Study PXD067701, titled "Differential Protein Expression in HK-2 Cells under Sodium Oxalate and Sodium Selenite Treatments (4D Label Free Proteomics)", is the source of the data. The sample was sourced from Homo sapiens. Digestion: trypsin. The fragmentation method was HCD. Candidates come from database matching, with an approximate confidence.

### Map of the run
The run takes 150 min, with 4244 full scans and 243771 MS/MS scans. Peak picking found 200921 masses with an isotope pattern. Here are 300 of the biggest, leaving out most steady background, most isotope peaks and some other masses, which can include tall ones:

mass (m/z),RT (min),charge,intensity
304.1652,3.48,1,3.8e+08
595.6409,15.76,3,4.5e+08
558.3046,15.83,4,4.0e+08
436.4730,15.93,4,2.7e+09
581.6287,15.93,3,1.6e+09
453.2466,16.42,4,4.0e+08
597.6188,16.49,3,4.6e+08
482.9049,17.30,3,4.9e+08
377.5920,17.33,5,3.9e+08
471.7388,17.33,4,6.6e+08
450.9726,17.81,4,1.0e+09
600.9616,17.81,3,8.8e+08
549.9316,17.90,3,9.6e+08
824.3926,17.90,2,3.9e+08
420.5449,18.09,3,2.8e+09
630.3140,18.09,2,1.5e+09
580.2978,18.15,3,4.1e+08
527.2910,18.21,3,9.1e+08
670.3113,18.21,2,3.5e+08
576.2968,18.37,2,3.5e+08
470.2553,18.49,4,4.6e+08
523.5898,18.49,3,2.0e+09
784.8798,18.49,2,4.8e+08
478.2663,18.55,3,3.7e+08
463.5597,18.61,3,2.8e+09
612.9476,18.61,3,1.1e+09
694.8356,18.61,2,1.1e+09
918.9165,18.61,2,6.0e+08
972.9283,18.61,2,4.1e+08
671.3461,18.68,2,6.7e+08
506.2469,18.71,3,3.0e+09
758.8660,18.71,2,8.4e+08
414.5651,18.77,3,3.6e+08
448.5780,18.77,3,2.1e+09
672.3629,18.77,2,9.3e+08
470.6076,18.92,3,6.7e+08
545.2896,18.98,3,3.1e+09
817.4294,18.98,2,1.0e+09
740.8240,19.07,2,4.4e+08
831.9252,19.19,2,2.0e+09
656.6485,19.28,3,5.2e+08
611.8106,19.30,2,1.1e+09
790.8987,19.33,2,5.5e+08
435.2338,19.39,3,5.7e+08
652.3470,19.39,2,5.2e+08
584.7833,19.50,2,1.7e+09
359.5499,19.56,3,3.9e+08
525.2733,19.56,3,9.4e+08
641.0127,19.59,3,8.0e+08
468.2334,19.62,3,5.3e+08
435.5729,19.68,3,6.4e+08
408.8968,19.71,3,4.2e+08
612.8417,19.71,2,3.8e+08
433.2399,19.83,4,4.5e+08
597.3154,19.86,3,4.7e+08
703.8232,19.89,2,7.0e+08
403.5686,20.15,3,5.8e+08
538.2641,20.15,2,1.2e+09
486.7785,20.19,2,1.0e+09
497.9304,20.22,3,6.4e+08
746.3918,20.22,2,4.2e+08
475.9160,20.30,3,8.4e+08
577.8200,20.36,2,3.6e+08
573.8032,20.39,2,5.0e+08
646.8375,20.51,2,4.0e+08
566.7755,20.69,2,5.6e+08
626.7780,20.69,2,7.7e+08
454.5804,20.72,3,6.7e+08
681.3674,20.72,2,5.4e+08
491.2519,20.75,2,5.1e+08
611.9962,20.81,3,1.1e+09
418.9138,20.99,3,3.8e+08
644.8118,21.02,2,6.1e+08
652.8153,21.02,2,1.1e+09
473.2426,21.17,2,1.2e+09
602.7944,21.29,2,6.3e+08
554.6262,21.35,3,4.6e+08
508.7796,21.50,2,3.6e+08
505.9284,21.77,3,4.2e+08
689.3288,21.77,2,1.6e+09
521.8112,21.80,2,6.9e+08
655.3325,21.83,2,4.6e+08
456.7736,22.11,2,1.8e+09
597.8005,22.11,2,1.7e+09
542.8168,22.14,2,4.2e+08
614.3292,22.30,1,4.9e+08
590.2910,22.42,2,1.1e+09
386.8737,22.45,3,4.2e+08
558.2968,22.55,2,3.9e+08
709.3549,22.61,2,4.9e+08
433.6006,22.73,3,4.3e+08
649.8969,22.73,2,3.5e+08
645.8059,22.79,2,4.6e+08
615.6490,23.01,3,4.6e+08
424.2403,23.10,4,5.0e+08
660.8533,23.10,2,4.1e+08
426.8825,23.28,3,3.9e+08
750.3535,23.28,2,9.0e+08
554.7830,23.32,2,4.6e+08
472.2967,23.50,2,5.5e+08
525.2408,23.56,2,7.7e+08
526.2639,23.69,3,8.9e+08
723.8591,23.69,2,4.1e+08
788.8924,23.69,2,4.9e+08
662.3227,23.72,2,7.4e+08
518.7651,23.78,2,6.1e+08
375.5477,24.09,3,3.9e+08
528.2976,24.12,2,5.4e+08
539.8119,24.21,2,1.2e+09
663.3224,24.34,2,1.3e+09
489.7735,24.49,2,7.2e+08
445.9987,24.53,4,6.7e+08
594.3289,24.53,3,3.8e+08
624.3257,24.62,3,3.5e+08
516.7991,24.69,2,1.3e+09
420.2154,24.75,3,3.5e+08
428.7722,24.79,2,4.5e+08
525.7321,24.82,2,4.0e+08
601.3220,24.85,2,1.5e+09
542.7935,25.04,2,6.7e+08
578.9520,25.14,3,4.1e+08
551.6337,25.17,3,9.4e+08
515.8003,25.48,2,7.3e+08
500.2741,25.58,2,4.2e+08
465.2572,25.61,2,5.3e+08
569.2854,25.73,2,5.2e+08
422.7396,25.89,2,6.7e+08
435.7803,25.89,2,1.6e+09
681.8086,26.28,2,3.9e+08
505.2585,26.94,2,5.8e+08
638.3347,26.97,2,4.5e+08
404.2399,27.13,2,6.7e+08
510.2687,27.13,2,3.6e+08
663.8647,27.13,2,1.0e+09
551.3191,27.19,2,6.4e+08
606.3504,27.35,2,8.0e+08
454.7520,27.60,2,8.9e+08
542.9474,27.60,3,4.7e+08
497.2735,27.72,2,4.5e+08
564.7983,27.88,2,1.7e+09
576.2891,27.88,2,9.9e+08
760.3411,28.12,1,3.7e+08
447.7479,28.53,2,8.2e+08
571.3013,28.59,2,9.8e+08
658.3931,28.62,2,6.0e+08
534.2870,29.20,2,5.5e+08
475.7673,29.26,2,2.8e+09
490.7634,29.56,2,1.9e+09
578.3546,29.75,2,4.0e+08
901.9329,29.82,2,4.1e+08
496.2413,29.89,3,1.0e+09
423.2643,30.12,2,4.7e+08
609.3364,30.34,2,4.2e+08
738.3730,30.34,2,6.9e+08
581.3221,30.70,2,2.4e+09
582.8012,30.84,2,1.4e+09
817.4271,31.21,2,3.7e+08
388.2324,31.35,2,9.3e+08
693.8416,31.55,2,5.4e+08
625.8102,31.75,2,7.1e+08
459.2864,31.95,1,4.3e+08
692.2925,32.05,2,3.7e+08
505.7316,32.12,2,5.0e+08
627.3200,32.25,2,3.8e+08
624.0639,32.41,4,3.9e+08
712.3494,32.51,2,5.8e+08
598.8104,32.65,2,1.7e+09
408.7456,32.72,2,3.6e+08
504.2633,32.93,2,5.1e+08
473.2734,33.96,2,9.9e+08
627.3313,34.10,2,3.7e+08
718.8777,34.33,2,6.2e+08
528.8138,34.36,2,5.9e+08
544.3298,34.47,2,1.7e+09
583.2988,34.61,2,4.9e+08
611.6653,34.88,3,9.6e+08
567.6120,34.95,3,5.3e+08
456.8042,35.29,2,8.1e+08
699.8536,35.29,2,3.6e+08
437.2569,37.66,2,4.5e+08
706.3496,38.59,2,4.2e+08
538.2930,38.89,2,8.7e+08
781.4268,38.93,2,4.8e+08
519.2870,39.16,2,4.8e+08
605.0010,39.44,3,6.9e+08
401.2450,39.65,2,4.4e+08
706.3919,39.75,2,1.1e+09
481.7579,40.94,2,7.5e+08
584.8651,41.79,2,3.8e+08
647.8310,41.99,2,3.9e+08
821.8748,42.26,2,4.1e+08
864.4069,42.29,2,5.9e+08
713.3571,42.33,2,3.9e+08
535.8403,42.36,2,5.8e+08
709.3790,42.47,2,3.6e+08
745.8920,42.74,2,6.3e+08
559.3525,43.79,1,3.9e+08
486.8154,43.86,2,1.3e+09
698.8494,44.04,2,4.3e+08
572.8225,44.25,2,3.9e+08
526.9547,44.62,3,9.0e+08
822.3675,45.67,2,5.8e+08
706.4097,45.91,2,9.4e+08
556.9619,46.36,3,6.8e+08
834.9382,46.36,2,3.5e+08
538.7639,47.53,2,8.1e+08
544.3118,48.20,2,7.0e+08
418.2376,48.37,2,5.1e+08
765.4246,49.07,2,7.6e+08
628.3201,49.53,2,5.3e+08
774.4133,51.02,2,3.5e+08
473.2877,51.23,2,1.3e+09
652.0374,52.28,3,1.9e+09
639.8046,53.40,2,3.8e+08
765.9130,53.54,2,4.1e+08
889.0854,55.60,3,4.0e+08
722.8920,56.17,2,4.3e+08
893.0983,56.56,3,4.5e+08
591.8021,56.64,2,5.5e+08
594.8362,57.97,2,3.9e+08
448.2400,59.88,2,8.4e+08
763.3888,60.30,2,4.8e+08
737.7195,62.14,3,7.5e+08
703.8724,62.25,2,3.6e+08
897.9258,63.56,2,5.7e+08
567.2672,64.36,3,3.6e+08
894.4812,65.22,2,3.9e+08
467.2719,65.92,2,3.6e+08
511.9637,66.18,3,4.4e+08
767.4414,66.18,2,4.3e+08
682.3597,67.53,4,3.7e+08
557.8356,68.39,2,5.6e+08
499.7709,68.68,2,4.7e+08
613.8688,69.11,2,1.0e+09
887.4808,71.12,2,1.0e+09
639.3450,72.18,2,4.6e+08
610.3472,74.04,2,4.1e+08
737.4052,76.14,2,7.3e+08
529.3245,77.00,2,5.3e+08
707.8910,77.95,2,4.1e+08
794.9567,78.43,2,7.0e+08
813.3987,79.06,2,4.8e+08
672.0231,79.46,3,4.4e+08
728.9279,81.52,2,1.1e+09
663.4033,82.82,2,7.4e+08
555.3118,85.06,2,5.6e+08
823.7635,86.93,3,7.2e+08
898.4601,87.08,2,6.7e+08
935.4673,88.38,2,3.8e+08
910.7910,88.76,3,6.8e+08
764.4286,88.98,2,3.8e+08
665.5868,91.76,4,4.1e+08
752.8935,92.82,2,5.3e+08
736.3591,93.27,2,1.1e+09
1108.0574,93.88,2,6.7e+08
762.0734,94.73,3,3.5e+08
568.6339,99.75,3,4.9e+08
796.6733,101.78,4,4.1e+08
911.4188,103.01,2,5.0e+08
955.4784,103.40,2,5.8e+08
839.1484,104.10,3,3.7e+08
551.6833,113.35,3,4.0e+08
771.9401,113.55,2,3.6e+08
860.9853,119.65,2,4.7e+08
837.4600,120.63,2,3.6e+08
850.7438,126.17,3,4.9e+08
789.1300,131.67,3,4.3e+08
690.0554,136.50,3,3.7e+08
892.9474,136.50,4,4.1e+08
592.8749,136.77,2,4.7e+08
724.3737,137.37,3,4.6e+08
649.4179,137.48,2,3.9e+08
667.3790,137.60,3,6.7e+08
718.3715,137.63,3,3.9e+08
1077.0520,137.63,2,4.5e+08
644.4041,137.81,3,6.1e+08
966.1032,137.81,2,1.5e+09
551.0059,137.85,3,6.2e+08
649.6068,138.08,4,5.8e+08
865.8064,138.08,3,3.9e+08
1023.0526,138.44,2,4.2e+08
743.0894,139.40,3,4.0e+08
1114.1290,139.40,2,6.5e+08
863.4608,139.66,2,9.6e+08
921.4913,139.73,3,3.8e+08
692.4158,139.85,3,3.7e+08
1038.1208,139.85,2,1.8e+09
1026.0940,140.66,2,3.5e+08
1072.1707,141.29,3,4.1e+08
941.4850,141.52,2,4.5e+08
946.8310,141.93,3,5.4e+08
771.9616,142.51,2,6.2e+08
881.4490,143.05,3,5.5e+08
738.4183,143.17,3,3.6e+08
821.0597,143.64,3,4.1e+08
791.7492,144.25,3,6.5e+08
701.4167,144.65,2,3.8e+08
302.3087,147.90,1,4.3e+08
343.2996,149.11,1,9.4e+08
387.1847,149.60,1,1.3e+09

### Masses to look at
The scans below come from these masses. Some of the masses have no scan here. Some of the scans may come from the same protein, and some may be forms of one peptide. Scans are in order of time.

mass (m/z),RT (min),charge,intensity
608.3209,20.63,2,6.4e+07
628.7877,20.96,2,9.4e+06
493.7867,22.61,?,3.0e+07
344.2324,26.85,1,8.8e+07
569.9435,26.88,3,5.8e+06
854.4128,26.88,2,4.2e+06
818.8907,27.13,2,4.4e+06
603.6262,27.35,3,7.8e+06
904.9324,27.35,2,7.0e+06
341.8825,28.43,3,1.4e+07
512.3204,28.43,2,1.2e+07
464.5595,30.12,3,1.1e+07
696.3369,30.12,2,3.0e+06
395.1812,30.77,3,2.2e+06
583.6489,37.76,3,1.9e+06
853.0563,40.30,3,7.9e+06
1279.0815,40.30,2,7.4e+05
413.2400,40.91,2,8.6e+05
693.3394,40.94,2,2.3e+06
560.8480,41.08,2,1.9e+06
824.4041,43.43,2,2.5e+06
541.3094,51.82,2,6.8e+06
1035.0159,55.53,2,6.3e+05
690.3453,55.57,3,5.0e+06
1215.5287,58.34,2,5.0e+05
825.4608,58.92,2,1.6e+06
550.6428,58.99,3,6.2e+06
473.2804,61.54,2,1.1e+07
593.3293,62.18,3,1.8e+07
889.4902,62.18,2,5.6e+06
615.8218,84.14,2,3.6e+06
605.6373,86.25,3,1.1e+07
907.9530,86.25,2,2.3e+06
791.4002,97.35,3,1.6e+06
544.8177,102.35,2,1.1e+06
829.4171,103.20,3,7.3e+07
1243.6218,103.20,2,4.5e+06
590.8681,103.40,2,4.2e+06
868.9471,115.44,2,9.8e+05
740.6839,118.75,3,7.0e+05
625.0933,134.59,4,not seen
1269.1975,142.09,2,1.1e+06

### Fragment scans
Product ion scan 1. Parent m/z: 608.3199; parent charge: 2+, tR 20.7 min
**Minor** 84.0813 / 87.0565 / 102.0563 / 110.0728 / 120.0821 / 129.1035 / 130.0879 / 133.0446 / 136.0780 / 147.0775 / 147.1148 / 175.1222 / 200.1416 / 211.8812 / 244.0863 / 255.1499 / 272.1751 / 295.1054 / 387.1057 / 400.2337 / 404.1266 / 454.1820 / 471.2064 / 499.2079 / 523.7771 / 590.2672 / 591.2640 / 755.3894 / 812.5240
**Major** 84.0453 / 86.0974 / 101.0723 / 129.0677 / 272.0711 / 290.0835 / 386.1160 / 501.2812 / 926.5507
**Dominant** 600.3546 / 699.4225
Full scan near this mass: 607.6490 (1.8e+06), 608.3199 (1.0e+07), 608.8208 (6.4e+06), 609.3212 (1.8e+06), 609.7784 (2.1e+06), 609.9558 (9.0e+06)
Candidate: EC[Carbamidomethyl]NIVVTQPR
Probability: 0.99
Annotation:
ion	m/z
y6	699.4225
y5	600.3546
b3-H2O	386.1160
imm(L/I)	86.0974
y8	926.5507
y4	501.2812
imm(E-H2O)	84.0453
b2	290.0835
imm(Q)	101.0723
b2-H2O	272.0711
a1	102.0563
y2	272.1751
b3	404.1266
y2-NH3	255.1499
b4-H2O	499.2079
imm(N)	87.0565
y1	175.1222
b3-NH3	387.1057
y3	400.2337
imm(C(cam))	133.0446

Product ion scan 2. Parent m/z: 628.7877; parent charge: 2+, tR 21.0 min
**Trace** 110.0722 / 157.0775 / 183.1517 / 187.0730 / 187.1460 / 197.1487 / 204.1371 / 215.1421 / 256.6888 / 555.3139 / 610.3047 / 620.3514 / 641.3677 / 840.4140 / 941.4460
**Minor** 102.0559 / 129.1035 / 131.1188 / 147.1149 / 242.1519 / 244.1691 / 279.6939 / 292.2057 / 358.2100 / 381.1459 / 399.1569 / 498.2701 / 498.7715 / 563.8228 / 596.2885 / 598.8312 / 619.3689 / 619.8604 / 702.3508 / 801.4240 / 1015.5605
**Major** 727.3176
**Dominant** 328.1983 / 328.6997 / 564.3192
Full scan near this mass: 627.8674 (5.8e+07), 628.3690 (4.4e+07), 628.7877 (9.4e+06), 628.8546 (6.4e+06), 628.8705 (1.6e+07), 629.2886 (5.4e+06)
Candidate: EGETIMSSSMGK
Probability: 0.90
Annotation:
ion	m/z
y7	727.3176
y1-H2O	129.1035
a1	102.0559
y1	147.1149
b4-H2O	399.1569
y8	840.4140
y9	941.4460
b2	187.0730
y2	204.1371

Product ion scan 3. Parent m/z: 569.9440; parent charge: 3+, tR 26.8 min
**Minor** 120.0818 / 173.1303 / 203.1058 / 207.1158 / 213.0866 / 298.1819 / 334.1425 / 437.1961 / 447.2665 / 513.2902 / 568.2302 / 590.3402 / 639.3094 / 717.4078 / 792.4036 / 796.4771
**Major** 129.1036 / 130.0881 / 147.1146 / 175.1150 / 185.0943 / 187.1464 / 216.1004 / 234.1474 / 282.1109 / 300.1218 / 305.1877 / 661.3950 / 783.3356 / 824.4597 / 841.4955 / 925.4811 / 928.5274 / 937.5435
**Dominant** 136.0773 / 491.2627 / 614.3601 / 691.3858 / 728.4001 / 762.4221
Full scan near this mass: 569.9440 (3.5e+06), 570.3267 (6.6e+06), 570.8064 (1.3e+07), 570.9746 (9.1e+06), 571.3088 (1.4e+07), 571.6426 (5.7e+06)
Candidate: AHNNMTNYATVWASK
Probability: 0.99
Annotation:
ion	m/z
imm(Y)	136.0773
y6	691.3858
y4	491.2627
y7	762.4221
internal TN	216.1004
y8	925.4811
y1-H2O	129.1036
y2	234.1474
y1	147.1146
y1-NH3	130.0881
y3	305.1877
b7	783.3356
y5	590.3402
b4	437.1961
b5	568.2302

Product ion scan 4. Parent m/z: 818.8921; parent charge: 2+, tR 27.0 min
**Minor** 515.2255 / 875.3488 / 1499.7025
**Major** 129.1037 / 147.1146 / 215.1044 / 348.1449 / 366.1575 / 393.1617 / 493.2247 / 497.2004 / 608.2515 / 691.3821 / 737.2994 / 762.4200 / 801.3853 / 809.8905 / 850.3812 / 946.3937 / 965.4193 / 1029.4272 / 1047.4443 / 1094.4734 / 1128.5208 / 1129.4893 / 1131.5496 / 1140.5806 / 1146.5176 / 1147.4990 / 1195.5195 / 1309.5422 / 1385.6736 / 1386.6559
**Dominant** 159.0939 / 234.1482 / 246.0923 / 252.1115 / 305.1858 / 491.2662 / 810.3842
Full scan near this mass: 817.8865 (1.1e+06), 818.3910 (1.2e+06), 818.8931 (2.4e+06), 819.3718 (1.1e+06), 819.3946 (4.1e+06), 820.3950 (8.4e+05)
Relative to scan 3, this peptide measures about 71.04 Da lighter. Recurring here: that scan's y1, y2, y3, y4, y6 and y7. Shifted by that mass: that scan's b4 to 366.1575 (b3 here), b5 to 497.2004 (b4 here).
Candidate: HNNMTNYATVWASK
Probability: 0.99
Annotation:
ion	m/z
b2	252.1115
y4	491.2662
y2	234.1482
imm(W)	159.0939
y3	305.1858
internal NM	246.0923
prec-NH3++	810.3842
y1-H2O	129.1037
y1	147.1146
b10	1146.5176
b9-H2O	1029.4272
y12	1385.6736
y10	1140.5806
prec-H2O++	809.8905
b3-H2O	348.1449
y7	762.4200
b10-H2O	1128.5208
b3	366.1575
b9	1047.4443
y6	691.3821
b10-NH3	1129.4893
b8	946.3937
b4	497.2004
y13	1499.7025
b7	875.3488
b9-H2O++	515.2255

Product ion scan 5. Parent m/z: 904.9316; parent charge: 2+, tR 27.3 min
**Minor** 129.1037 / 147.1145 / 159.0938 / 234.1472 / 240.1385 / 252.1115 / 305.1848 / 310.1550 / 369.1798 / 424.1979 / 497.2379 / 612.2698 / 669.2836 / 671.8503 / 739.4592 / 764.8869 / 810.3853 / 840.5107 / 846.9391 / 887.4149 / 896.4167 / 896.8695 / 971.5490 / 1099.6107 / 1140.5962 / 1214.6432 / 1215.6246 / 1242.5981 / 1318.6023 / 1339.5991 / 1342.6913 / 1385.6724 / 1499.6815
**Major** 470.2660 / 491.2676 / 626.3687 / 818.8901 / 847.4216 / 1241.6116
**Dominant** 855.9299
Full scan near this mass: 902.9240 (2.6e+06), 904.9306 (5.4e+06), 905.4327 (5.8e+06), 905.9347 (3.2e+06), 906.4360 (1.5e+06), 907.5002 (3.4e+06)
Compared with scan 3, this peptide measures about 101.04 Da heavier. Recurring here: scan 3's y1, y2, y3 and y4. Moved by the same mass: scan 3's b5 to 669.2836 (b6 here).
Candidate: TAHNNMTNYATVWASK
Probability: 0.90
Annotation:
ion	m/z
y4	491.2676
y14++	818.8901
b3	310.1550
y2	234.1472
prec-NH3++	896.4167
y3	305.1848
imm(W)	159.0938
y10	1140.5962
y1	147.1145
y1-H2O	129.1037
y12	1385.6724
b12	1318.6023
b6	669.2836
b4	424.1979
y14-NH3++	810.3853

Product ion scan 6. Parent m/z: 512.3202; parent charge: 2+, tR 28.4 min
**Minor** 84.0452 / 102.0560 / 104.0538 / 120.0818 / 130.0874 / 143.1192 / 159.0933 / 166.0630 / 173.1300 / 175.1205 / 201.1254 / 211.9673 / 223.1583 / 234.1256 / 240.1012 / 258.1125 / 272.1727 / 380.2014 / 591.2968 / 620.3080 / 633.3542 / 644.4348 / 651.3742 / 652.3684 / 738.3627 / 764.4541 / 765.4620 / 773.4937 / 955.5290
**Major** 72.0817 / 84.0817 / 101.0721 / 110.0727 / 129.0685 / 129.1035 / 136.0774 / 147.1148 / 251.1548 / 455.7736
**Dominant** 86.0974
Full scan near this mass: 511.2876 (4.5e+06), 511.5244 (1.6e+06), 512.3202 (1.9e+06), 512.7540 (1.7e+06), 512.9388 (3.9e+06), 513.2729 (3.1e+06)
Candidate: LHEIALSIK
Probability: 0.98
Annotation:
ion	m/z
imm(L/I)	86.0974
y1-H2O	129.1035
y8++	455.7736
y1	147.1148
b2	251.1548
imm(K-NH3)	84.0817
imm(H)	110.0727
imm(E-H2O)	84.0452
y1-NH3	130.0874
imm(E)	102.0560
a2	223.1583
y6	644.4348

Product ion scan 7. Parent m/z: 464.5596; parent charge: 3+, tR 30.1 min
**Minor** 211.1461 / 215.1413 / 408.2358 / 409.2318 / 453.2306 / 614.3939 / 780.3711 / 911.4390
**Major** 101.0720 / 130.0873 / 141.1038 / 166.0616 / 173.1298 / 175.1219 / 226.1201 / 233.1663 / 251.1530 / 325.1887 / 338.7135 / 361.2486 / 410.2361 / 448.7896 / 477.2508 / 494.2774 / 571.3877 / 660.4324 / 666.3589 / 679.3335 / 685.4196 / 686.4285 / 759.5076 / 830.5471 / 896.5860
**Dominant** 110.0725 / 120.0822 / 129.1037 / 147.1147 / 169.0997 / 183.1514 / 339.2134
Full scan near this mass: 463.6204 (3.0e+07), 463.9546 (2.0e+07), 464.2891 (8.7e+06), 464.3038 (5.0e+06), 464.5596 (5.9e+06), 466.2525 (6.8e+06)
Candidate: LETHMTPEMFR
Probability: 0.90
Annotation:
ion	m/z
imm(F)	120.0822
imm(H)	110.0725
y5	679.3335
y1	175.1219
y3	453.2306
a2	215.1413
y6	780.3711

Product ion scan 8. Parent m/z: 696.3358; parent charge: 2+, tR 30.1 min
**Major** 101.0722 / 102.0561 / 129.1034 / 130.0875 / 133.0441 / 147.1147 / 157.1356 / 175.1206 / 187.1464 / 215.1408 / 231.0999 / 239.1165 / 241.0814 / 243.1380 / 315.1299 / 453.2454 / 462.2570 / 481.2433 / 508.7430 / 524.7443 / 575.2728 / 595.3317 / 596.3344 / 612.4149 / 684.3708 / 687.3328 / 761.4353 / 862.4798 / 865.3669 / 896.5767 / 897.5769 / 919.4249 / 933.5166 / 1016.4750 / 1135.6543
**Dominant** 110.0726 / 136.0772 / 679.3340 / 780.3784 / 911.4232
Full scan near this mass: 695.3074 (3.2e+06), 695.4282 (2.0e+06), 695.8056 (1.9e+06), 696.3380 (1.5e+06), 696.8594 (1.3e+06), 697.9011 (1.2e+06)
Same neutral mass as scan 7, in a different charge state and at about the same time. Shared peaks include that scan's y1, y5 and y6.
Candidate: LETHMTPEMFR
Probability: 0.99
Annotation:
ion	m/z
y7	911.4232
imm(H)	110.0726
y6	780.3784
y5	679.3340
y8++	524.7443
y1	175.1206
y9++	575.2728
a2	215.1408
prec-H2O++	687.3328
b2	243.1380
imm(E)	102.0561
b4	481.2433

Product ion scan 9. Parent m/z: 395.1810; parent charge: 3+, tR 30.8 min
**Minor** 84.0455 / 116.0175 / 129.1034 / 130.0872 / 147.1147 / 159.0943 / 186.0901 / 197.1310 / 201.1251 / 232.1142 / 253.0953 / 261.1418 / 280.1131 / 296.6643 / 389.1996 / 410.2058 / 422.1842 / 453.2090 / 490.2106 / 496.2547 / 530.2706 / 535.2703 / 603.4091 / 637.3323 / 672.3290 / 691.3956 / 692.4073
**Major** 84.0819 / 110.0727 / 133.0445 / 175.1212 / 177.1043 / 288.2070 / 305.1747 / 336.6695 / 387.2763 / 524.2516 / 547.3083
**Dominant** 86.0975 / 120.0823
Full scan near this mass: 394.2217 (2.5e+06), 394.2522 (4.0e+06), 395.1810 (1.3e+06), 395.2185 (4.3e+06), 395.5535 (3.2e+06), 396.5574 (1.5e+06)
Candidate: GFC[Carbamidomethyl]FHLC[Carbamidomethyl]SR
Probability: 0.99
Annotation:
ion	m/z
imm(L/I)	86.0975
imm(F)	120.0823
a2	177.1043
imm(C(cam))	133.0445
y1	175.1212
imm(H)	110.0727
y5++	336.6695
y4	535.2703
y5	672.3290
y3	422.1842
y6++	410.2058

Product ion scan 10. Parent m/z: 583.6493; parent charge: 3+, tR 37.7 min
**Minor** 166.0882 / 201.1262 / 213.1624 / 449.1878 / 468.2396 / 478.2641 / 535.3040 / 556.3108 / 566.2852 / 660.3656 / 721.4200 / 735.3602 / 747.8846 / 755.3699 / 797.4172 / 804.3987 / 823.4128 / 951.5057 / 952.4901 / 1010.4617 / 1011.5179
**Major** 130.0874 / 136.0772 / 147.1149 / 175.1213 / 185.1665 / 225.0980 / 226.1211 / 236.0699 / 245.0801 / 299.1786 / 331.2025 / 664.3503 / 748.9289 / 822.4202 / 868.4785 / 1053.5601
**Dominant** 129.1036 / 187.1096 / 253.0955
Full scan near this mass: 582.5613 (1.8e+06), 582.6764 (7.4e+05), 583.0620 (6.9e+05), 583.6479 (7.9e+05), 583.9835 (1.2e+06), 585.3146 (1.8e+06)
Candidate: DHPQFLTLHNLATNK
Probability: 0.90
Annotation:
ion	m/z
b2	253.0955
y1-H2O	129.1036
y1	147.1149
a2	225.0980
y1-NH3	130.0874
y13++	748.9289
b8	952.4901
y6	660.3656
y7	797.4172
b8-NH3++	468.2396

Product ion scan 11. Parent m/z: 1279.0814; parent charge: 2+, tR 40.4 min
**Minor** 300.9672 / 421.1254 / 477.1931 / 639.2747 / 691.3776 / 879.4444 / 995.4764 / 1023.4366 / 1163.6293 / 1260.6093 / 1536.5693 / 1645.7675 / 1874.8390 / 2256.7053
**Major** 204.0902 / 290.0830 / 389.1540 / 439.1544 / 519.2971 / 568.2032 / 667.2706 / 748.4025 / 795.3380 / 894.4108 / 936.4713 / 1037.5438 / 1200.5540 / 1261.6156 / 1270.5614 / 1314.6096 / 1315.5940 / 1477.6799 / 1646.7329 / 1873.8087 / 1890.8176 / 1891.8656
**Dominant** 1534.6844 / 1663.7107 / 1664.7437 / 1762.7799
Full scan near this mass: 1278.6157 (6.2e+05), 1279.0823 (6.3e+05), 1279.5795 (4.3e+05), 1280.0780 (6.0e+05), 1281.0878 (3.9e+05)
Candidate: FMC[Carbamidomethyl]EVQVEGYNYTGMGNSTNKK
Probability: 0.99
Annotation:
ion	m/z
y15	1663.7107
y14	1534.6844
y16	1762.7799
y12	1314.6096
internal C[Carbamidomethyl]E	290.0830
y9	936.4713
b4	568.2032
y7	748.4025
b5	667.2706
prec-NH3++	1270.5614
y13	1477.6799
internal C[Carbamidomethyl]EV	389.1540
y17-NH3	1873.8087
y15-NH3	1646.7329
y11	1200.5540
b3	439.1544
internal MC[Carbamidomethyl]E	421.1254
y18++	995.4764
b8	1023.4366
y15-H2O	1645.7675
y8	879.4444
y6	691.3776

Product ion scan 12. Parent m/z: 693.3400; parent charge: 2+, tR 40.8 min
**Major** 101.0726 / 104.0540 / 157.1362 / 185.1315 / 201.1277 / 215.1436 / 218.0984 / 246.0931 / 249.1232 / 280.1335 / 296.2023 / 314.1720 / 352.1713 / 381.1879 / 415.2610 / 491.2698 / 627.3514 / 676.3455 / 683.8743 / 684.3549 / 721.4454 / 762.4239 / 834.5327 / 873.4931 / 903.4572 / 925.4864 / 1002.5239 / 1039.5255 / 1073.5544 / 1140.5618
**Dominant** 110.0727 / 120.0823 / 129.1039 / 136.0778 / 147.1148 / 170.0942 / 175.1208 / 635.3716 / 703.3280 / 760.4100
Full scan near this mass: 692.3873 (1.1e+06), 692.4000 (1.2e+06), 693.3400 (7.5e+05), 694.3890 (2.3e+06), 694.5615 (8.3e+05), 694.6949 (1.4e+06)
Relative to scan 4, this peptide measures about 251.10 Da lighter. The peaks in common include scan 4's y1, y4, y7 and y10. Moved by the same mass: that scan's b4 to 246.0931 (b2 here).
Candidate: NMTNYATVWASK
Probability: 0.99
Annotation:
ion	m/z
y1-H2O	129.1039
imm(Y)	136.0778
y1	147.1148
a2	218.0984
y10	1140.5618
y7	762.4239
y4	491.2698
b2	246.0931
imm(M)	104.0540
y8	925.4864
y9	1039.5255

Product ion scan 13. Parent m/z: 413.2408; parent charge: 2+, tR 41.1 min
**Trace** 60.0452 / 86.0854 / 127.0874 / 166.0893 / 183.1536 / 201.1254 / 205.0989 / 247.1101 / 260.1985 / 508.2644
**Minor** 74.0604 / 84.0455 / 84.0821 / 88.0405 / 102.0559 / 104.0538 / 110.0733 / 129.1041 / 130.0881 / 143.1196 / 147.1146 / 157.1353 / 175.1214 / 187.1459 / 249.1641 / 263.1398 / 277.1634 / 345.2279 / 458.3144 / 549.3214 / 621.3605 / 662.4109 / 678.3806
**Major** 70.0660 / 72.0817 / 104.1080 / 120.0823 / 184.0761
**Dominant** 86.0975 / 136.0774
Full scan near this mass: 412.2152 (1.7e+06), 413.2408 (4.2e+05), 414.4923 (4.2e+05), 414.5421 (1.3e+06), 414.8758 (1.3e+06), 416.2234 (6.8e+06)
Candidate: FGYILGR
Probability: 0.75
Annotation:
ion	m/z
imm(L/I)	86.0975
imm(Y)	136.0774
imm(F)	120.0823
y1	175.1214
y4	458.3144
y3	345.2279
b2	205.0989

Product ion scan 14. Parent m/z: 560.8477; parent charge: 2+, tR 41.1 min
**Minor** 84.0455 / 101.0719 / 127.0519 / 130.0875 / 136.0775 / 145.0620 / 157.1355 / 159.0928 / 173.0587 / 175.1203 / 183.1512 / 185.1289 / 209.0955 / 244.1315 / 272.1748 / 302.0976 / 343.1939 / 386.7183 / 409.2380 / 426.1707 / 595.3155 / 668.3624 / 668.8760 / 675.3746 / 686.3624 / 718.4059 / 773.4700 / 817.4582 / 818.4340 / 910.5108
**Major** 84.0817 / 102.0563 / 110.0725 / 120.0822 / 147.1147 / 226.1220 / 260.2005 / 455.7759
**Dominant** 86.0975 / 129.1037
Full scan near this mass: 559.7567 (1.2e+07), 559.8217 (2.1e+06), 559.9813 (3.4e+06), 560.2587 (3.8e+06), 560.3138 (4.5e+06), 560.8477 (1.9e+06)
Candidate: PLHEIALSIK
Probability: 0.65
Annotation:
ion	m/z
imm(L/I)	86.0975
y1-H2O	129.1037
y1	147.1147
imm(K-NH3)	84.0817
y2	260.2005
y8++	455.7759
imm(E)	102.0563
imm(H)	110.0725
y1-NH3	130.0875
imm(E-H2O)	84.0455
a2	183.1512
y7	773.4700

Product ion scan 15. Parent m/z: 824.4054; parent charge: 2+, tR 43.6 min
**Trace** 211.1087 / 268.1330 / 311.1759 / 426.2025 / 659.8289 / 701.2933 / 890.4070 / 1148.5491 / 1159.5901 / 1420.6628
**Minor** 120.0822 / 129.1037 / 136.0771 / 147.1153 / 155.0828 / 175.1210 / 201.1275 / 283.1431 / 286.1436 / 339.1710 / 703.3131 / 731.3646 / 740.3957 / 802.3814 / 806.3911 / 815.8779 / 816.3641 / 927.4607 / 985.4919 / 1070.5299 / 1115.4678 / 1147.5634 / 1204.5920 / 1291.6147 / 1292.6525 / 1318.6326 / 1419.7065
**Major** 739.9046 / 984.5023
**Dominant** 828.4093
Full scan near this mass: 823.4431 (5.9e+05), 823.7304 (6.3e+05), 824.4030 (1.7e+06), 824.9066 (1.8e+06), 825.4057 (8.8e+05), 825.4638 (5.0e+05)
Candidate: EVGASGYGVPGPTWDR
Probability: 0.99
Annotation:
ion	m/z
y7	828.4093
y9	984.5023
y12	1291.6147
y11	1204.5920
y1	175.1210
a2	201.1275
imm(Y)	136.0771
y10	1147.5634
prec-NH3++	815.8779
b4-H2O	339.1710
y6	731.3646
b3	286.1436
b8-H2O	703.3131
b9-H2O	802.3814
internal PG	155.0828
b5-H2O	426.2025
b2-H2O	211.1087
b3-H2O	268.1330
internal GVPG	311.1759

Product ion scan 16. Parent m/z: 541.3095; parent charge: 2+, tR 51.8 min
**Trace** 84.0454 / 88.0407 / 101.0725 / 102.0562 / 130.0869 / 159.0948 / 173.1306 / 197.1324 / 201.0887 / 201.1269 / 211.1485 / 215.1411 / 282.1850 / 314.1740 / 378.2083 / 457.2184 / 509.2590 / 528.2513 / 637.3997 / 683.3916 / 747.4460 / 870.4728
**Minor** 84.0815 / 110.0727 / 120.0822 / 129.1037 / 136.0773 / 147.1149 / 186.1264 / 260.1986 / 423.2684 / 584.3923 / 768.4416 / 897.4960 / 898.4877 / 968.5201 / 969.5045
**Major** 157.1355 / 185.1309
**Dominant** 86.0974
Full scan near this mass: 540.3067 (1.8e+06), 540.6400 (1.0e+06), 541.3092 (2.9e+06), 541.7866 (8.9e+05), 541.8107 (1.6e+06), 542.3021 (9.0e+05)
Candidate: IAEMTIYIK
Probability: 0.99
Annotation:
ion	m/z
imm(L/I)	86.0974
a2	157.1355
b2	185.1309
imm(Y)	136.0773
y8	968.5201
y7	897.4960
y1-H2O	129.1037
y1	147.1149
y3	423.2684
imm(K-NH3)	84.0815
y2	260.1986
y6	768.4416
imm(E)	102.0562
y1-NH3	130.0869
y5	637.3997
internal TI-H2O	197.1324
imm(E-H2O)	84.0454
b3	314.1740
internal AE	201.0887
internal TIY	378.2083
internal TI	215.1411
b5-H2O	528.2513

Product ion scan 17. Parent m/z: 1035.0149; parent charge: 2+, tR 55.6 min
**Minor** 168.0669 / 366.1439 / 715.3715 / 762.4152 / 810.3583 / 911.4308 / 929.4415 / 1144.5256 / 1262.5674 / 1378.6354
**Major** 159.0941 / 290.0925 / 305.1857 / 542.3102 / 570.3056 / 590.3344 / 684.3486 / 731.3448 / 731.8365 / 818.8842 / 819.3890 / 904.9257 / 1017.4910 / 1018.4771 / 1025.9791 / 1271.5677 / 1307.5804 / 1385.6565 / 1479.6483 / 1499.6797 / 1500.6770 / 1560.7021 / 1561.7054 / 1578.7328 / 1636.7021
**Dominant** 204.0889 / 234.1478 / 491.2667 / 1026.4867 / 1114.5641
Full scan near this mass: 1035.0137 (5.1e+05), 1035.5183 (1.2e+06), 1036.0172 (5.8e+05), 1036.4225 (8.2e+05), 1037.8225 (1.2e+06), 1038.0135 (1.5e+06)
Against scan 5, this peptide measures about 260.17 Da heavier. Shared peaks include that scan's y2, y3, y4, y12 and y14++. Shifted by that mass: scan 5's b4 to 684.3486 (b6 here), b6 to 929.4415 (b8 here).
Candidate: LFTAHNNMTNYATVWASK
Probability: 0.99
Annotation:
ion	m/z
y4	491.2667
prec-NH3++	1026.4867
y2	234.1478
y3	305.1857
y14++ 13C	819.3890
prec-H2O++	1025.9791
y13 13C	1500.6770
imm(W)	159.0941
b14	1578.7328
b14-NH3	1561.7054
b6	684.3486
y13	1499.6797
y12	1385.6565
y14++	818.8842
b11	1307.5804
b13	1479.6483
b13-NH3++	731.8365
b13-H2O++	731.3448
b14-H2O	1560.7021
y16++	904.9257
y5	590.3344
a5	542.3102
b5	570.3056
b8	929.4415
y7	762.4152
y14-NH3++	810.3583
b12	1378.6354
b10	1144.5256
b8-H2O	911.4308

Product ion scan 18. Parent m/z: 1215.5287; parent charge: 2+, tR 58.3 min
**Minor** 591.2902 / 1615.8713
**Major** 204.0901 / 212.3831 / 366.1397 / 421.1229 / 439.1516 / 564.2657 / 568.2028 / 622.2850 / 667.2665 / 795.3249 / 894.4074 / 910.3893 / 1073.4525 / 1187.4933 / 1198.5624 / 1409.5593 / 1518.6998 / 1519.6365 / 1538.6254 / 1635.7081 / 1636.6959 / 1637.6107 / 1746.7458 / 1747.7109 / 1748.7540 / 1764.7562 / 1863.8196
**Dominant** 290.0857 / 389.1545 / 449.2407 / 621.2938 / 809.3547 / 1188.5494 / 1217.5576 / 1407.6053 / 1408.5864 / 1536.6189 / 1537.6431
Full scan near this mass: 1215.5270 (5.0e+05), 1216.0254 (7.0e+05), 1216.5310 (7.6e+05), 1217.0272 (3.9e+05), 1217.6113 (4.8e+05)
Relative to scan 11, the neutral mass is about 127.11 Da lighter. Shared peaks include scan 11's b3, b4 and b5. Shifted by that mass: that scan's y6 to 564.2657 (y5 here), y7 to 621.2938 (y6 here), y9 to 809.3547 (y8 here), y11 to 1073.4525 (y10 here), y12 to 1187.4933 (y11 here).
Candidate: FMC[Carbamidomethyl]EVQVEGYNYTGMGN[Deamidated]STNK
Probability: 0.95
Annotation:
ion	m/z
y4	449.2407
y13	1407.6053
y14	1536.6189
y8	809.3547
y6	621.2938
internal C[Carbamidomethyl]EV	389.1545
y9	910.3893
y11	1187.4933
b4	568.2028
b5	667.2665
y5	564.2657
y14-NH3	1519.6365
b3	439.1516
b6	795.3249
y10	1073.4525
y15	1635.7081
b7	894.4074
internal MC[Carbamidomethyl]E	421.1229
y16-NH3	1746.7458

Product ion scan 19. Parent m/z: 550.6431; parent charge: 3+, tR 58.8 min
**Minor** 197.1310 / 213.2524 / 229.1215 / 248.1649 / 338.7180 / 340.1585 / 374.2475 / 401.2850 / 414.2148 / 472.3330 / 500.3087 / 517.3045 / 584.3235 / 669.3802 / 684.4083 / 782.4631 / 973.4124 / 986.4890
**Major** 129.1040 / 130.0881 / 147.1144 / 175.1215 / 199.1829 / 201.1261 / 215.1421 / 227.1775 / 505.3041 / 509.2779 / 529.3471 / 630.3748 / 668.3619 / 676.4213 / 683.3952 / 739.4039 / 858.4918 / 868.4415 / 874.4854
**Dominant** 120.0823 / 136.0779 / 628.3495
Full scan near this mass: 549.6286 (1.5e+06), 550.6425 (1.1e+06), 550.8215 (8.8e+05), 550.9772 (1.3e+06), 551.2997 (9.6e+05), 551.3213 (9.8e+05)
Candidate: LYHLGVVEAYSGLTK
Probability: 0.99
Annotation:
ion	m/z
imm(Y)	136.0779
b6	683.3952
y5	505.3041
y4-NH3++	201.1261
y1	147.1144
y6	668.3619
y1-H2O	129.1040
y8	868.4415
y7	739.4039
y1-NH3	130.0881
b5	584.3235
b7	782.4631
y2	248.1649
b3	414.2148

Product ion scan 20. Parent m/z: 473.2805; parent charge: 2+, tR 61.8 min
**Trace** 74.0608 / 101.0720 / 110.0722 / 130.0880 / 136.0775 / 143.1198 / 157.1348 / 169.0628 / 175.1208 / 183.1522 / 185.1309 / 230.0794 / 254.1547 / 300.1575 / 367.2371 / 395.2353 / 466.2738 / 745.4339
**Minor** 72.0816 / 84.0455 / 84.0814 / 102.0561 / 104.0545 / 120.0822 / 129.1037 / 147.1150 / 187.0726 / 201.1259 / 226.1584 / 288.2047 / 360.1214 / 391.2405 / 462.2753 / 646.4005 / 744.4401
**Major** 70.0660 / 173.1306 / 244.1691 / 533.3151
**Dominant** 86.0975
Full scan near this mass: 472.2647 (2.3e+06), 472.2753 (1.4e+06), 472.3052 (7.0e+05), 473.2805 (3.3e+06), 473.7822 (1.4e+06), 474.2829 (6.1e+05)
Candidate: EGLLAAFPK
Probability: 0.99
Annotation:
ion	m/z
imm(L/I)	86.0975
y2	244.1691
y5	533.3151
imm(P)	70.0660
imm(F)	120.0822
y4	462.2753
b2	187.0726
y6	646.4005
y1	147.1150
y1-H2O	129.1037
y3	391.2405
a1	102.0561
imm(K-NH3)	84.0814
y2-H2O	226.1584
imm(E-H2O)	84.0455
b3	300.1575
b4-H2O	395.2353
b2-H2O	169.0628
b5-H2O	466.2738
y1-NH3	130.0880
internal LA-CO	157.1348
internal LA	185.1309

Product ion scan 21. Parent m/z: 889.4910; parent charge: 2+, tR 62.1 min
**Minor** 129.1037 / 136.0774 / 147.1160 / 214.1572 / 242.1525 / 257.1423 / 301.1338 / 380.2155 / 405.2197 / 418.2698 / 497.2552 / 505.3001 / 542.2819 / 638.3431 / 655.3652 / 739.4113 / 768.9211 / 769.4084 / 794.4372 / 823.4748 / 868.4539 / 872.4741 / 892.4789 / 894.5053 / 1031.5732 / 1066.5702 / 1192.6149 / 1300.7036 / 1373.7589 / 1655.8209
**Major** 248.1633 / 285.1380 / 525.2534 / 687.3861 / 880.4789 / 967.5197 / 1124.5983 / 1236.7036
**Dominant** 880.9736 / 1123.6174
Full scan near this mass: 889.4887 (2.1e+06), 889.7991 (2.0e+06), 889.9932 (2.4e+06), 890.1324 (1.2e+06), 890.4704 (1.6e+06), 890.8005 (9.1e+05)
Against scan 19, this peptide measures about 128.06 Da heavier. Recurring here: scan 19's y1, y2, y5, y7 and y8. Shifted by that mass: that scan's b3 to 542.2819 (b4 here).
Candidate: QLYHLGVVEAYSGLTK
Probability: 0.99
Annotation:
ion	m/z
prec-NH3++	880.9736
y11	1123.6174
prec-H2O++	880.4789
y12	1236.7036
b4-NH3	525.2534
y2	248.1633
y13++	687.3861
y9	967.5197
y13	1373.7589
b4	542.2819
y5	505.3001
imm(Y)	136.0774
b5	655.3652
b2	242.1525
y8	868.4539
y1-H2O	129.1037
y1	147.1160
b5-NH3	638.3431
y14++	768.9211
y4	418.2698
internal YH	301.1338
b3	405.2197
y7	739.4113
a2	214.1572
b7-NH3	794.4372

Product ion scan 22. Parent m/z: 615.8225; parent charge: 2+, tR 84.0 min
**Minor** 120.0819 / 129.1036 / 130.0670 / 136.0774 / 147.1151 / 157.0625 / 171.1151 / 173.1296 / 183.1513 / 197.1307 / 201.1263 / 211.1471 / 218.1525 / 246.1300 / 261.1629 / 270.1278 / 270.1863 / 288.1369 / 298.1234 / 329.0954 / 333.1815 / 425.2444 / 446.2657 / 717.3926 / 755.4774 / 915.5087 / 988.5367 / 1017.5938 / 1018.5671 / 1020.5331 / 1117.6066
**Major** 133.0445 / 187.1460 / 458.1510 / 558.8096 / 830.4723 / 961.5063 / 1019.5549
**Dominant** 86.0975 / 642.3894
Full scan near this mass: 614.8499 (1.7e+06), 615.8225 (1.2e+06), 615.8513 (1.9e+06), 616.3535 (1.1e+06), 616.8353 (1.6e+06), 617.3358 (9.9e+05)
Candidate: EWC[Carbamidomethyl]LPVIDAK
Probability: 0.99
Annotation:
ion	m/z
imm(L/I)	86.0975
y6	642.3894
b3-H2O	458.1510
imm(C(cam))	133.0445
a2	288.1369
y1-H2O	129.1036
internal LP-CO	183.1513
y8	915.5087
y1	147.1151
y7	755.4774
internal PVID	425.2444
y2	218.1525
y4	446.2657
b2-H2O	298.1234
internal LP	211.1471
internal PV	197.1307
y3	333.1815
y2-NH3	201.1263

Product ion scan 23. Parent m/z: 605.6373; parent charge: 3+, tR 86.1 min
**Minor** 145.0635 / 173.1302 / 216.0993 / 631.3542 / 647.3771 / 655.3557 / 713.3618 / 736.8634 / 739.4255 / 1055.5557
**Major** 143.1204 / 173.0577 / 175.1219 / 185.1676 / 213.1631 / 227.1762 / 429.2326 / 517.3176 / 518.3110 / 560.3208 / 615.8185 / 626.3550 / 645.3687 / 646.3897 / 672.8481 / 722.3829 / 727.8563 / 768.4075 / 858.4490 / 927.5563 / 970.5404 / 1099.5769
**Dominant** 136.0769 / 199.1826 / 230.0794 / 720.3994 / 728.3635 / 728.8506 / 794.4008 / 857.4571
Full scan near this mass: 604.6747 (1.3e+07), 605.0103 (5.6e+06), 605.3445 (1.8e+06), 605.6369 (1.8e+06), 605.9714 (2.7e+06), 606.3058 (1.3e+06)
Candidate: DGGLQNMELHGMIMLR
Probability: 0.99
Annotation:
ion	m/z
b3	230.0794
y12-NH3++	728.3635
y6	720.3994
y7	857.4571
y7++	429.2326
y11++	672.8481
b2	173.0577
y1	175.1219
y10++	615.8185
y9	1099.5769
y12-H2O++	727.8563
y8	970.5404
y12++	736.8634
a2	145.0635

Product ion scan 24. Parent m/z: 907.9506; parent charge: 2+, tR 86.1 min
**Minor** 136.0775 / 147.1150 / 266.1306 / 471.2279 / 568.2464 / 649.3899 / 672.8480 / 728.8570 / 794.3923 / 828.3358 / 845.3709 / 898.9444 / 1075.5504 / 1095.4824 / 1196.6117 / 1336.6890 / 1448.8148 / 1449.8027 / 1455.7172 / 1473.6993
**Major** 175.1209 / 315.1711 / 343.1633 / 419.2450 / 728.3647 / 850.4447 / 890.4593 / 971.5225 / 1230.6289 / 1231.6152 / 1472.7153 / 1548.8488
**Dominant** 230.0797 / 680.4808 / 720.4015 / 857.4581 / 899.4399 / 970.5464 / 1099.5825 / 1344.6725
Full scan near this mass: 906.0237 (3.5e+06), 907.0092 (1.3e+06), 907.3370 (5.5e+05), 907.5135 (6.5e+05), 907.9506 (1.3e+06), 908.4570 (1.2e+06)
The same neutral mass as scan 23, in a different charge state and at about the same time. The peaks in common include that scan's b3, y1, y6, y7, y8, y9 and y11++.
Candidate: DGGLQNMELHGMIMLR
Probability: 0.99
Annotation:
ion	m/z
y7	857.4581
y6	720.4015
y9	1099.5825
y8	970.5464
y11	1344.6725
prec-NH3++	899.4399
b3	230.0797
y10	1230.6289
y1	175.1209
y3	419.2450
y15++	850.4447
y12-NH3++	728.3647
y12	1472.7153
b4	343.1633
a4	315.1711
b10	1095.4824
y11++	672.8480
prec-H2O++	898.9444
b8-NH3	828.3358
b6-NH3	568.2464
y12-NH3	1455.7172
b5	471.2279
b8	845.3709

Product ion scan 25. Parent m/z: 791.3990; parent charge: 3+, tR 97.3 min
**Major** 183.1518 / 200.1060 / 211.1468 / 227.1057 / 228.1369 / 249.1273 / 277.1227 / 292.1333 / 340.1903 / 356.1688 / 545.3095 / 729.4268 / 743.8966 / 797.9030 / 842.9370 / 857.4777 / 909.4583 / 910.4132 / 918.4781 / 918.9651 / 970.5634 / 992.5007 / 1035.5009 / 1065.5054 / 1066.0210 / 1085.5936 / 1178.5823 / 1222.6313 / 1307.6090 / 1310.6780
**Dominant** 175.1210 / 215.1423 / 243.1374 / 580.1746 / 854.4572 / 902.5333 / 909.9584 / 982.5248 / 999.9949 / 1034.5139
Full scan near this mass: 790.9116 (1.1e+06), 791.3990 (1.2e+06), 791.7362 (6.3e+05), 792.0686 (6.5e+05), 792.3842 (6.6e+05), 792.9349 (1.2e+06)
Candidate: ELMYQLEQDHDLQAILQER
Probability: 0.99
Annotation:
ion	m/z
b2	243.1374
a2	215.1423
y16++	999.9949
y15-NH3++	909.9584
y1	175.1210
b8	1035.5009
y17++	1065.5054
y4	545.3095
y6	729.4268
y7	857.4777
y15++	918.4781
y10	1222.6313
y13++	797.9030
b3-H2O	356.1688
y8	970.5634
y9	1085.5936
y15-H2O++	909.4583

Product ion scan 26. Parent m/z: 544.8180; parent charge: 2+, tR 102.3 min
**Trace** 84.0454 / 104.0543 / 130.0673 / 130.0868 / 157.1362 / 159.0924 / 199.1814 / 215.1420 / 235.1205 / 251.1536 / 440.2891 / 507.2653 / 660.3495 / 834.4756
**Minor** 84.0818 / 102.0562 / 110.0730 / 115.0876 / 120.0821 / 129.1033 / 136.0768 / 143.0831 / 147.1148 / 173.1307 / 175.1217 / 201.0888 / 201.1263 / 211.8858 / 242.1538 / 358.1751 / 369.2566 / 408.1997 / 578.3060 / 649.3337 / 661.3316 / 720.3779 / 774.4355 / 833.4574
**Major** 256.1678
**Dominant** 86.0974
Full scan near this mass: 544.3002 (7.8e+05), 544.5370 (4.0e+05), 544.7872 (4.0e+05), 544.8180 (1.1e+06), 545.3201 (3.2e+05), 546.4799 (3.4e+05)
Candidate: [Carbamyl]-VLLAAAVC[Carbamidomethyl]TK
Probability: 0.85
Annotation:
ion	m/z
imm(L/I)	86.0974
b2	256.1678
y7	720.3779
b1	143.0831
y1	147.1148
y1-H2O	129.1033
imm(K-NH3)	84.0818
a1	115.0876
y6	649.3337
y3	408.1997
b3	369.2566
y5	578.3060
internal AAV	242.1538
y8	833.4574
y1-NH3	130.0868
y4	507.2653
b4	440.2891

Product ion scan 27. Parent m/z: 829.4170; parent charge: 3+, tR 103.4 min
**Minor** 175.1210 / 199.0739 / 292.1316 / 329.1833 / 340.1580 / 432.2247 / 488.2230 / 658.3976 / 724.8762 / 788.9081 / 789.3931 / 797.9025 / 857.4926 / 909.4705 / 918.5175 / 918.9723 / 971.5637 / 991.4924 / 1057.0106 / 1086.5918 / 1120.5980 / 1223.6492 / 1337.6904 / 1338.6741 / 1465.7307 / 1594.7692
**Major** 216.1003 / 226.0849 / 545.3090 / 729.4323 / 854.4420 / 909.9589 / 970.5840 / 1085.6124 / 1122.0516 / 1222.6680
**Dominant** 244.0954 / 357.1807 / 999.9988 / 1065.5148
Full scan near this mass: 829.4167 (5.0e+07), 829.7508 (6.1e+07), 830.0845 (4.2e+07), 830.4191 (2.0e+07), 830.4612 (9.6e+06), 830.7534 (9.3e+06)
Compared with scan 25, this peptide measures about 114.05 Da heavier. Recurring here: scan 25's y4, y6, y7, y8, y9, y13++, y16++ and y17++.
Candidate: NELMYQLEQDHDLQAILQER
Probability: 0.99
Annotation:
ion	m/z
b2	244.0954
b3	357.1807
y16++	999.9988
y17++	1065.5148
a2	216.1003
y14++	854.4420
y15-NH3++	909.9589
y4	545.3090
y10	1222.6680
y6	729.4323
y9	1085.6124
b2-H2O	226.0849
y8	970.5840
y11	1337.6904
y7	857.4926
y13++	797.9025
internal YQ	292.1316
y5	658.3976
y3	432.2247
y15-H2O++	909.4705
y16-NH3++	991.4924
b3-NH3	340.1580
y12-NH3++	724.8762
y1	175.1210
y13-H2O++	788.9081
b4	488.2230
y13-NH3++	789.3931
a3	329.1833
y17-NH3++	1057.0106

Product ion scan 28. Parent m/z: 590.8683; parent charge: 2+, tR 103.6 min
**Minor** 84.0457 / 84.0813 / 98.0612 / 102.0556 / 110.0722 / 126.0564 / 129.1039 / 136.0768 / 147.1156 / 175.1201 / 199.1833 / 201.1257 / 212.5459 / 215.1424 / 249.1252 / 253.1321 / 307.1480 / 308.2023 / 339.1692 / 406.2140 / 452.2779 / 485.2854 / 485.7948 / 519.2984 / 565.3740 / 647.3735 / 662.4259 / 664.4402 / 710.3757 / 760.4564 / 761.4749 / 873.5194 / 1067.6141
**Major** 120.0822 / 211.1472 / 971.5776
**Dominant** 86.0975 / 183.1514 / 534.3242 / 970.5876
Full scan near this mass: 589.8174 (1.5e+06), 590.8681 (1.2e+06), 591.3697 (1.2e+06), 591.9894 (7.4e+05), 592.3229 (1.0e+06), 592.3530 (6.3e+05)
Candidate: LPPLLQIVC[Carbamidomethyl]K
Probability: 0.99
Annotation:
ion	m/z
y9++	534.3242
y8	970.5876
imm(L/I)	86.0975
a2	183.1514
b2	211.1472
y8++	485.7948
y1-H2O	129.1039
y1	147.1156
y2	307.1480
y6	760.4564
internal PLLQI	565.3740
imm(K-NH3)	84.0813
y7	873.5194
y4	519.2984
y3	406.2140
b6	662.4259
y5	647.3735
b3	308.2023
y9	1067.6141
imm(Q-NH3)	84.0457

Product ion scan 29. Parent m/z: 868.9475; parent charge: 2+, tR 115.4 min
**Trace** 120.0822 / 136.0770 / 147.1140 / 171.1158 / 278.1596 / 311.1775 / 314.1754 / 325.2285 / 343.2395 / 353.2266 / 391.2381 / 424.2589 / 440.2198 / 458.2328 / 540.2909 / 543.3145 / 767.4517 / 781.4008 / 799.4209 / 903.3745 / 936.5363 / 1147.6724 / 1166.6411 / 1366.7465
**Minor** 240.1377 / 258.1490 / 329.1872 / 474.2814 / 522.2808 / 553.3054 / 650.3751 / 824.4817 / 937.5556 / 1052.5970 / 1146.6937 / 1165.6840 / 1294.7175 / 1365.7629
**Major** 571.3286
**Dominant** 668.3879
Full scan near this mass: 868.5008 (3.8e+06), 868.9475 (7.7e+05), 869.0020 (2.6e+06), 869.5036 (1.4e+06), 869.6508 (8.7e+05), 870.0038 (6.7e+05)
Candidate: DGDESSPILTSFELVK
Probability: 0.60
Annotation:
ion	m/z
y10	1146.6937
imm(F)	120.0822
y8	936.5363
y1	147.1140
Probable co-eluting peptide: LGSIAEIDLGVPPPVMK [z=2] - y5 571.3286, y7 767.4517, b8 799.4209, y9 937.5556

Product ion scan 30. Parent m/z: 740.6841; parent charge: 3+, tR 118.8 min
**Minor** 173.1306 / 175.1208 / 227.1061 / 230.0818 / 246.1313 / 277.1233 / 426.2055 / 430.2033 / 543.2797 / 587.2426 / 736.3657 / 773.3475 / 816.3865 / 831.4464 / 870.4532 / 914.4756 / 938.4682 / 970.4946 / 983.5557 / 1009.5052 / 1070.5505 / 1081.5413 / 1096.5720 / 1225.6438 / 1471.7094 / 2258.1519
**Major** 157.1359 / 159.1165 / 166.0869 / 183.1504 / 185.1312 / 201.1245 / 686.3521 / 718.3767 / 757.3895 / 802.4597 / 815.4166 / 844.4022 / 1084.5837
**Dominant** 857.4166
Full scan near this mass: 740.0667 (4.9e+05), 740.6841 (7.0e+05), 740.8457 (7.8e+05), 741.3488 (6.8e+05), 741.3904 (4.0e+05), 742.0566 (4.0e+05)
Candidate: SVC[Carbamidomethyl]LEC[Carbamidomethyl]PEFQIPWFHDR
Probability: 0.90
Annotation:
ion	m/z
y6	857.4166
a2	159.1165
y7	970.4946
y11++	736.3657
y12++	816.3865
y1	175.1208
y11	1471.7094
y8-NH3	1081.5413

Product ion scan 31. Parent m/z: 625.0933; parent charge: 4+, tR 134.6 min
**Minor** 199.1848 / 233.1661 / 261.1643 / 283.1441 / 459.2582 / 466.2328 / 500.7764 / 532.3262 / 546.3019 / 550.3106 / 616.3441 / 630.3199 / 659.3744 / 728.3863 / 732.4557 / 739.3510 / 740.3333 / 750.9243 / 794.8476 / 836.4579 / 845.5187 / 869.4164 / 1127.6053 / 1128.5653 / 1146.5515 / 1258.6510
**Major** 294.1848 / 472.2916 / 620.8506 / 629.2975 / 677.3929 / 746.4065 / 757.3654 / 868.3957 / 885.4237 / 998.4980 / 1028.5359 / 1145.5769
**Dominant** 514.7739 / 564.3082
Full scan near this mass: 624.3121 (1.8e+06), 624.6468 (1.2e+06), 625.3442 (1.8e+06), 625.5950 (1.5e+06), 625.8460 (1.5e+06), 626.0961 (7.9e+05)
Candidate: LQNVHPYFKLLFQGINSVWGH
Probability: 0.90
Annotation:
ion	m/z
b9++	564.3082
b10++	620.8506
b11++	677.3929
b9	1127.6053
b12++	750.9243

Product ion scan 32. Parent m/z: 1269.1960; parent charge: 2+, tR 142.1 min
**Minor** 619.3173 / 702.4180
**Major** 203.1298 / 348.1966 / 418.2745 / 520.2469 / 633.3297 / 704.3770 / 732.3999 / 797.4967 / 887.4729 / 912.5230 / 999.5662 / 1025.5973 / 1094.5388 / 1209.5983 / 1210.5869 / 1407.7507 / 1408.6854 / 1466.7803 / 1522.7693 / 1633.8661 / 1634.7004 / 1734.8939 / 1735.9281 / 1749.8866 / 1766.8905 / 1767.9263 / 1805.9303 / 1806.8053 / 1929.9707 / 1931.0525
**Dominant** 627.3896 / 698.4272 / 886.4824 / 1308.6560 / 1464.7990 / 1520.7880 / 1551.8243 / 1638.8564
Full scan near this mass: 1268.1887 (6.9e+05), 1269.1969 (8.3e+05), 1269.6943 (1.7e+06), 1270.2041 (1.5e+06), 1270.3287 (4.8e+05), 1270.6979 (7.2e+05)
Candidate: LFSFLYQSSPDQVIDVAPELLR
Probability: 0.90
Annotation:
ion	m/z
y13	1464.7990
y15	1638.8564
y6	698.4272
y5	627.3896
y14	1551.8243
y17	1929.9707
y7	797.4967
y8	912.5230
y9	1025.5973
b3	348.1966
y16-NH3	1749.8866

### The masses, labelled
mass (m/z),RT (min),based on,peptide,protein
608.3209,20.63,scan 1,EC[Carbamidomethyl]NIVVTQPR,DHX9
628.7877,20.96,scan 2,EGETIMSSSMGK,ARCN1
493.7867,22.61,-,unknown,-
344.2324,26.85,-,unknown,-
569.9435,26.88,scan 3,AHNNMTNYATVWASK,DHX9
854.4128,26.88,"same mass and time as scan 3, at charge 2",AHNNMTNYATVWASK,DHX9
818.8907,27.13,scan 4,HNNMTNYATVWASK,DHX9
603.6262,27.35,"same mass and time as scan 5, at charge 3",TAHNNMTNYATVWASK,DHX9
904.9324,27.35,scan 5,TAHNNMTNYATVWASK,DHX9
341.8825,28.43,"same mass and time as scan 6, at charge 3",LHEIALSIK,DHX9
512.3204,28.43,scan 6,LHEIALSIK,DHX9
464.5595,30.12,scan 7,LETHMTPEMFR,DHX9
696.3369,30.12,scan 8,LETHMTPEMFR,DHX9
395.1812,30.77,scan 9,GFC[Carbamidomethyl]FHLC[Carbamidomethyl]SR,DHX9
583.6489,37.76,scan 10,DHPQFLTLHNLATNK,FASTKD1
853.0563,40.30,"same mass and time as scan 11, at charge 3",FMC[Carbamidomethyl]EVQVEGYNYTGMGNSTNKK,DHX9
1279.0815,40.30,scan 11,FMC[Carbamidomethyl]EVQVEGYNYTGMGNSTNKK,DHX9
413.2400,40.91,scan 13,FGYILGR (uncertain),"PIK3C3, if the peptide is right"
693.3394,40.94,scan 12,NMTNYATVWASK,DHX9
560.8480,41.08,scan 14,PLHEIALSIK (uncertain),"DHX9, if the peptide is right"
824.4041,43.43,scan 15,EVGASGYGVPGPTWDR,DHX9
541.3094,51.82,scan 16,IAEMTIYIK,DHX9
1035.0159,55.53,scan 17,LFTAHNNMTNYATVWASK,DHX9
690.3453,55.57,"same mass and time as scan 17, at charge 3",LFTAHNNMTNYATVWASK,DHX9
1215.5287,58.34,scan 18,FMC[Carbamidomethyl]EVQVEGYNYTGMGN[Deamidated]STNK,DHX9
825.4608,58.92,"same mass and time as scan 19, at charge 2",LYHLGVVEAYSGLTK,DHX9
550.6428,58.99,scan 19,LYHLGVVEAYSGLTK,DHX9
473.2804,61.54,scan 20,EGLLAAFPK,ARCN1
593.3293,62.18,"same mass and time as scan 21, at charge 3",QLYHLGVVEAYSGLTK,DHX9
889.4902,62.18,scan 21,QLYHLGVVEAYSGLTK,DHX9
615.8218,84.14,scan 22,EWC[Carbamidomethyl]LPVIDAK,ARCN1
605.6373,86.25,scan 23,DGGLQNMELHGMIMLR,ARCN1
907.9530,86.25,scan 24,DGGLQNMELHGMIMLR,ARCN1
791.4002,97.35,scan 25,ELMYQLEQDHDLQAILQER,DHX9
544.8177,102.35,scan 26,[Carbamyl]-VLLAAAVC[Carbamidomethyl]TK,ARCN1
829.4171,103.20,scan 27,NELMYQLEQDHDLQAILQER,DHX9
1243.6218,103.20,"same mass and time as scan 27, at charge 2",NELMYQLEQDHDLQAILQER,DHX9
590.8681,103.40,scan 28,LPPLLQIVC[Carbamidomethyl]K,IPO4
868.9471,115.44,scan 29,DGDESSPILTSFELVK (uncertain),"PIK3C3, if the peptide is right"
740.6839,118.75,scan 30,SVC[Carbamidomethyl]LEC[Carbamidomethyl]PEFQIPWFHDR,FASTKD1
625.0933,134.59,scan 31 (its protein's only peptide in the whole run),LQNVHPYFKLLFQGINSVWGH,PIF1 (rests on one peptide)
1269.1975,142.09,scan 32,LFSFLYQSSPDQVIDVAPELLR,IPO4

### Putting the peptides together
- Scans 1, 3, 4, 5, 6, 7, 8, 9, 11, 12, 15, 16, 17, 18, 19, 21, 25 and 27: 17 peptides of ATP-dependent RNA helicase A (DHX9, Q08211). These scans cover residues 34-55, 126-141, 212-220, 249-264, 366-385, 437-446, 738-755, 771-779, 785-795 and 798-806 of its 1270 residues. Scan 14 may belong here too.
- Scans 2, 20, 22, 23, 24 and 26: 5 peptides of Coatomer subunit delta (ARCN1, P48444). These scans cover residues 2-11, 30-38, 245-256, 289-304 and 439-448 of its 511 residues.
- Scans 10 and 30: 2 peptides of FAST kinase domain-containing protein 1, mitochondrial (FASTKD1, Q53R41). These scans cover residues 94-108 and 668-684 of its 847 residues.
- Scans 28 and 32: 2 peptides of Importin-4 (IPO4, Q8TEX9). These scans cover residues 392-401 and 1004-1025 of its 1081 residues.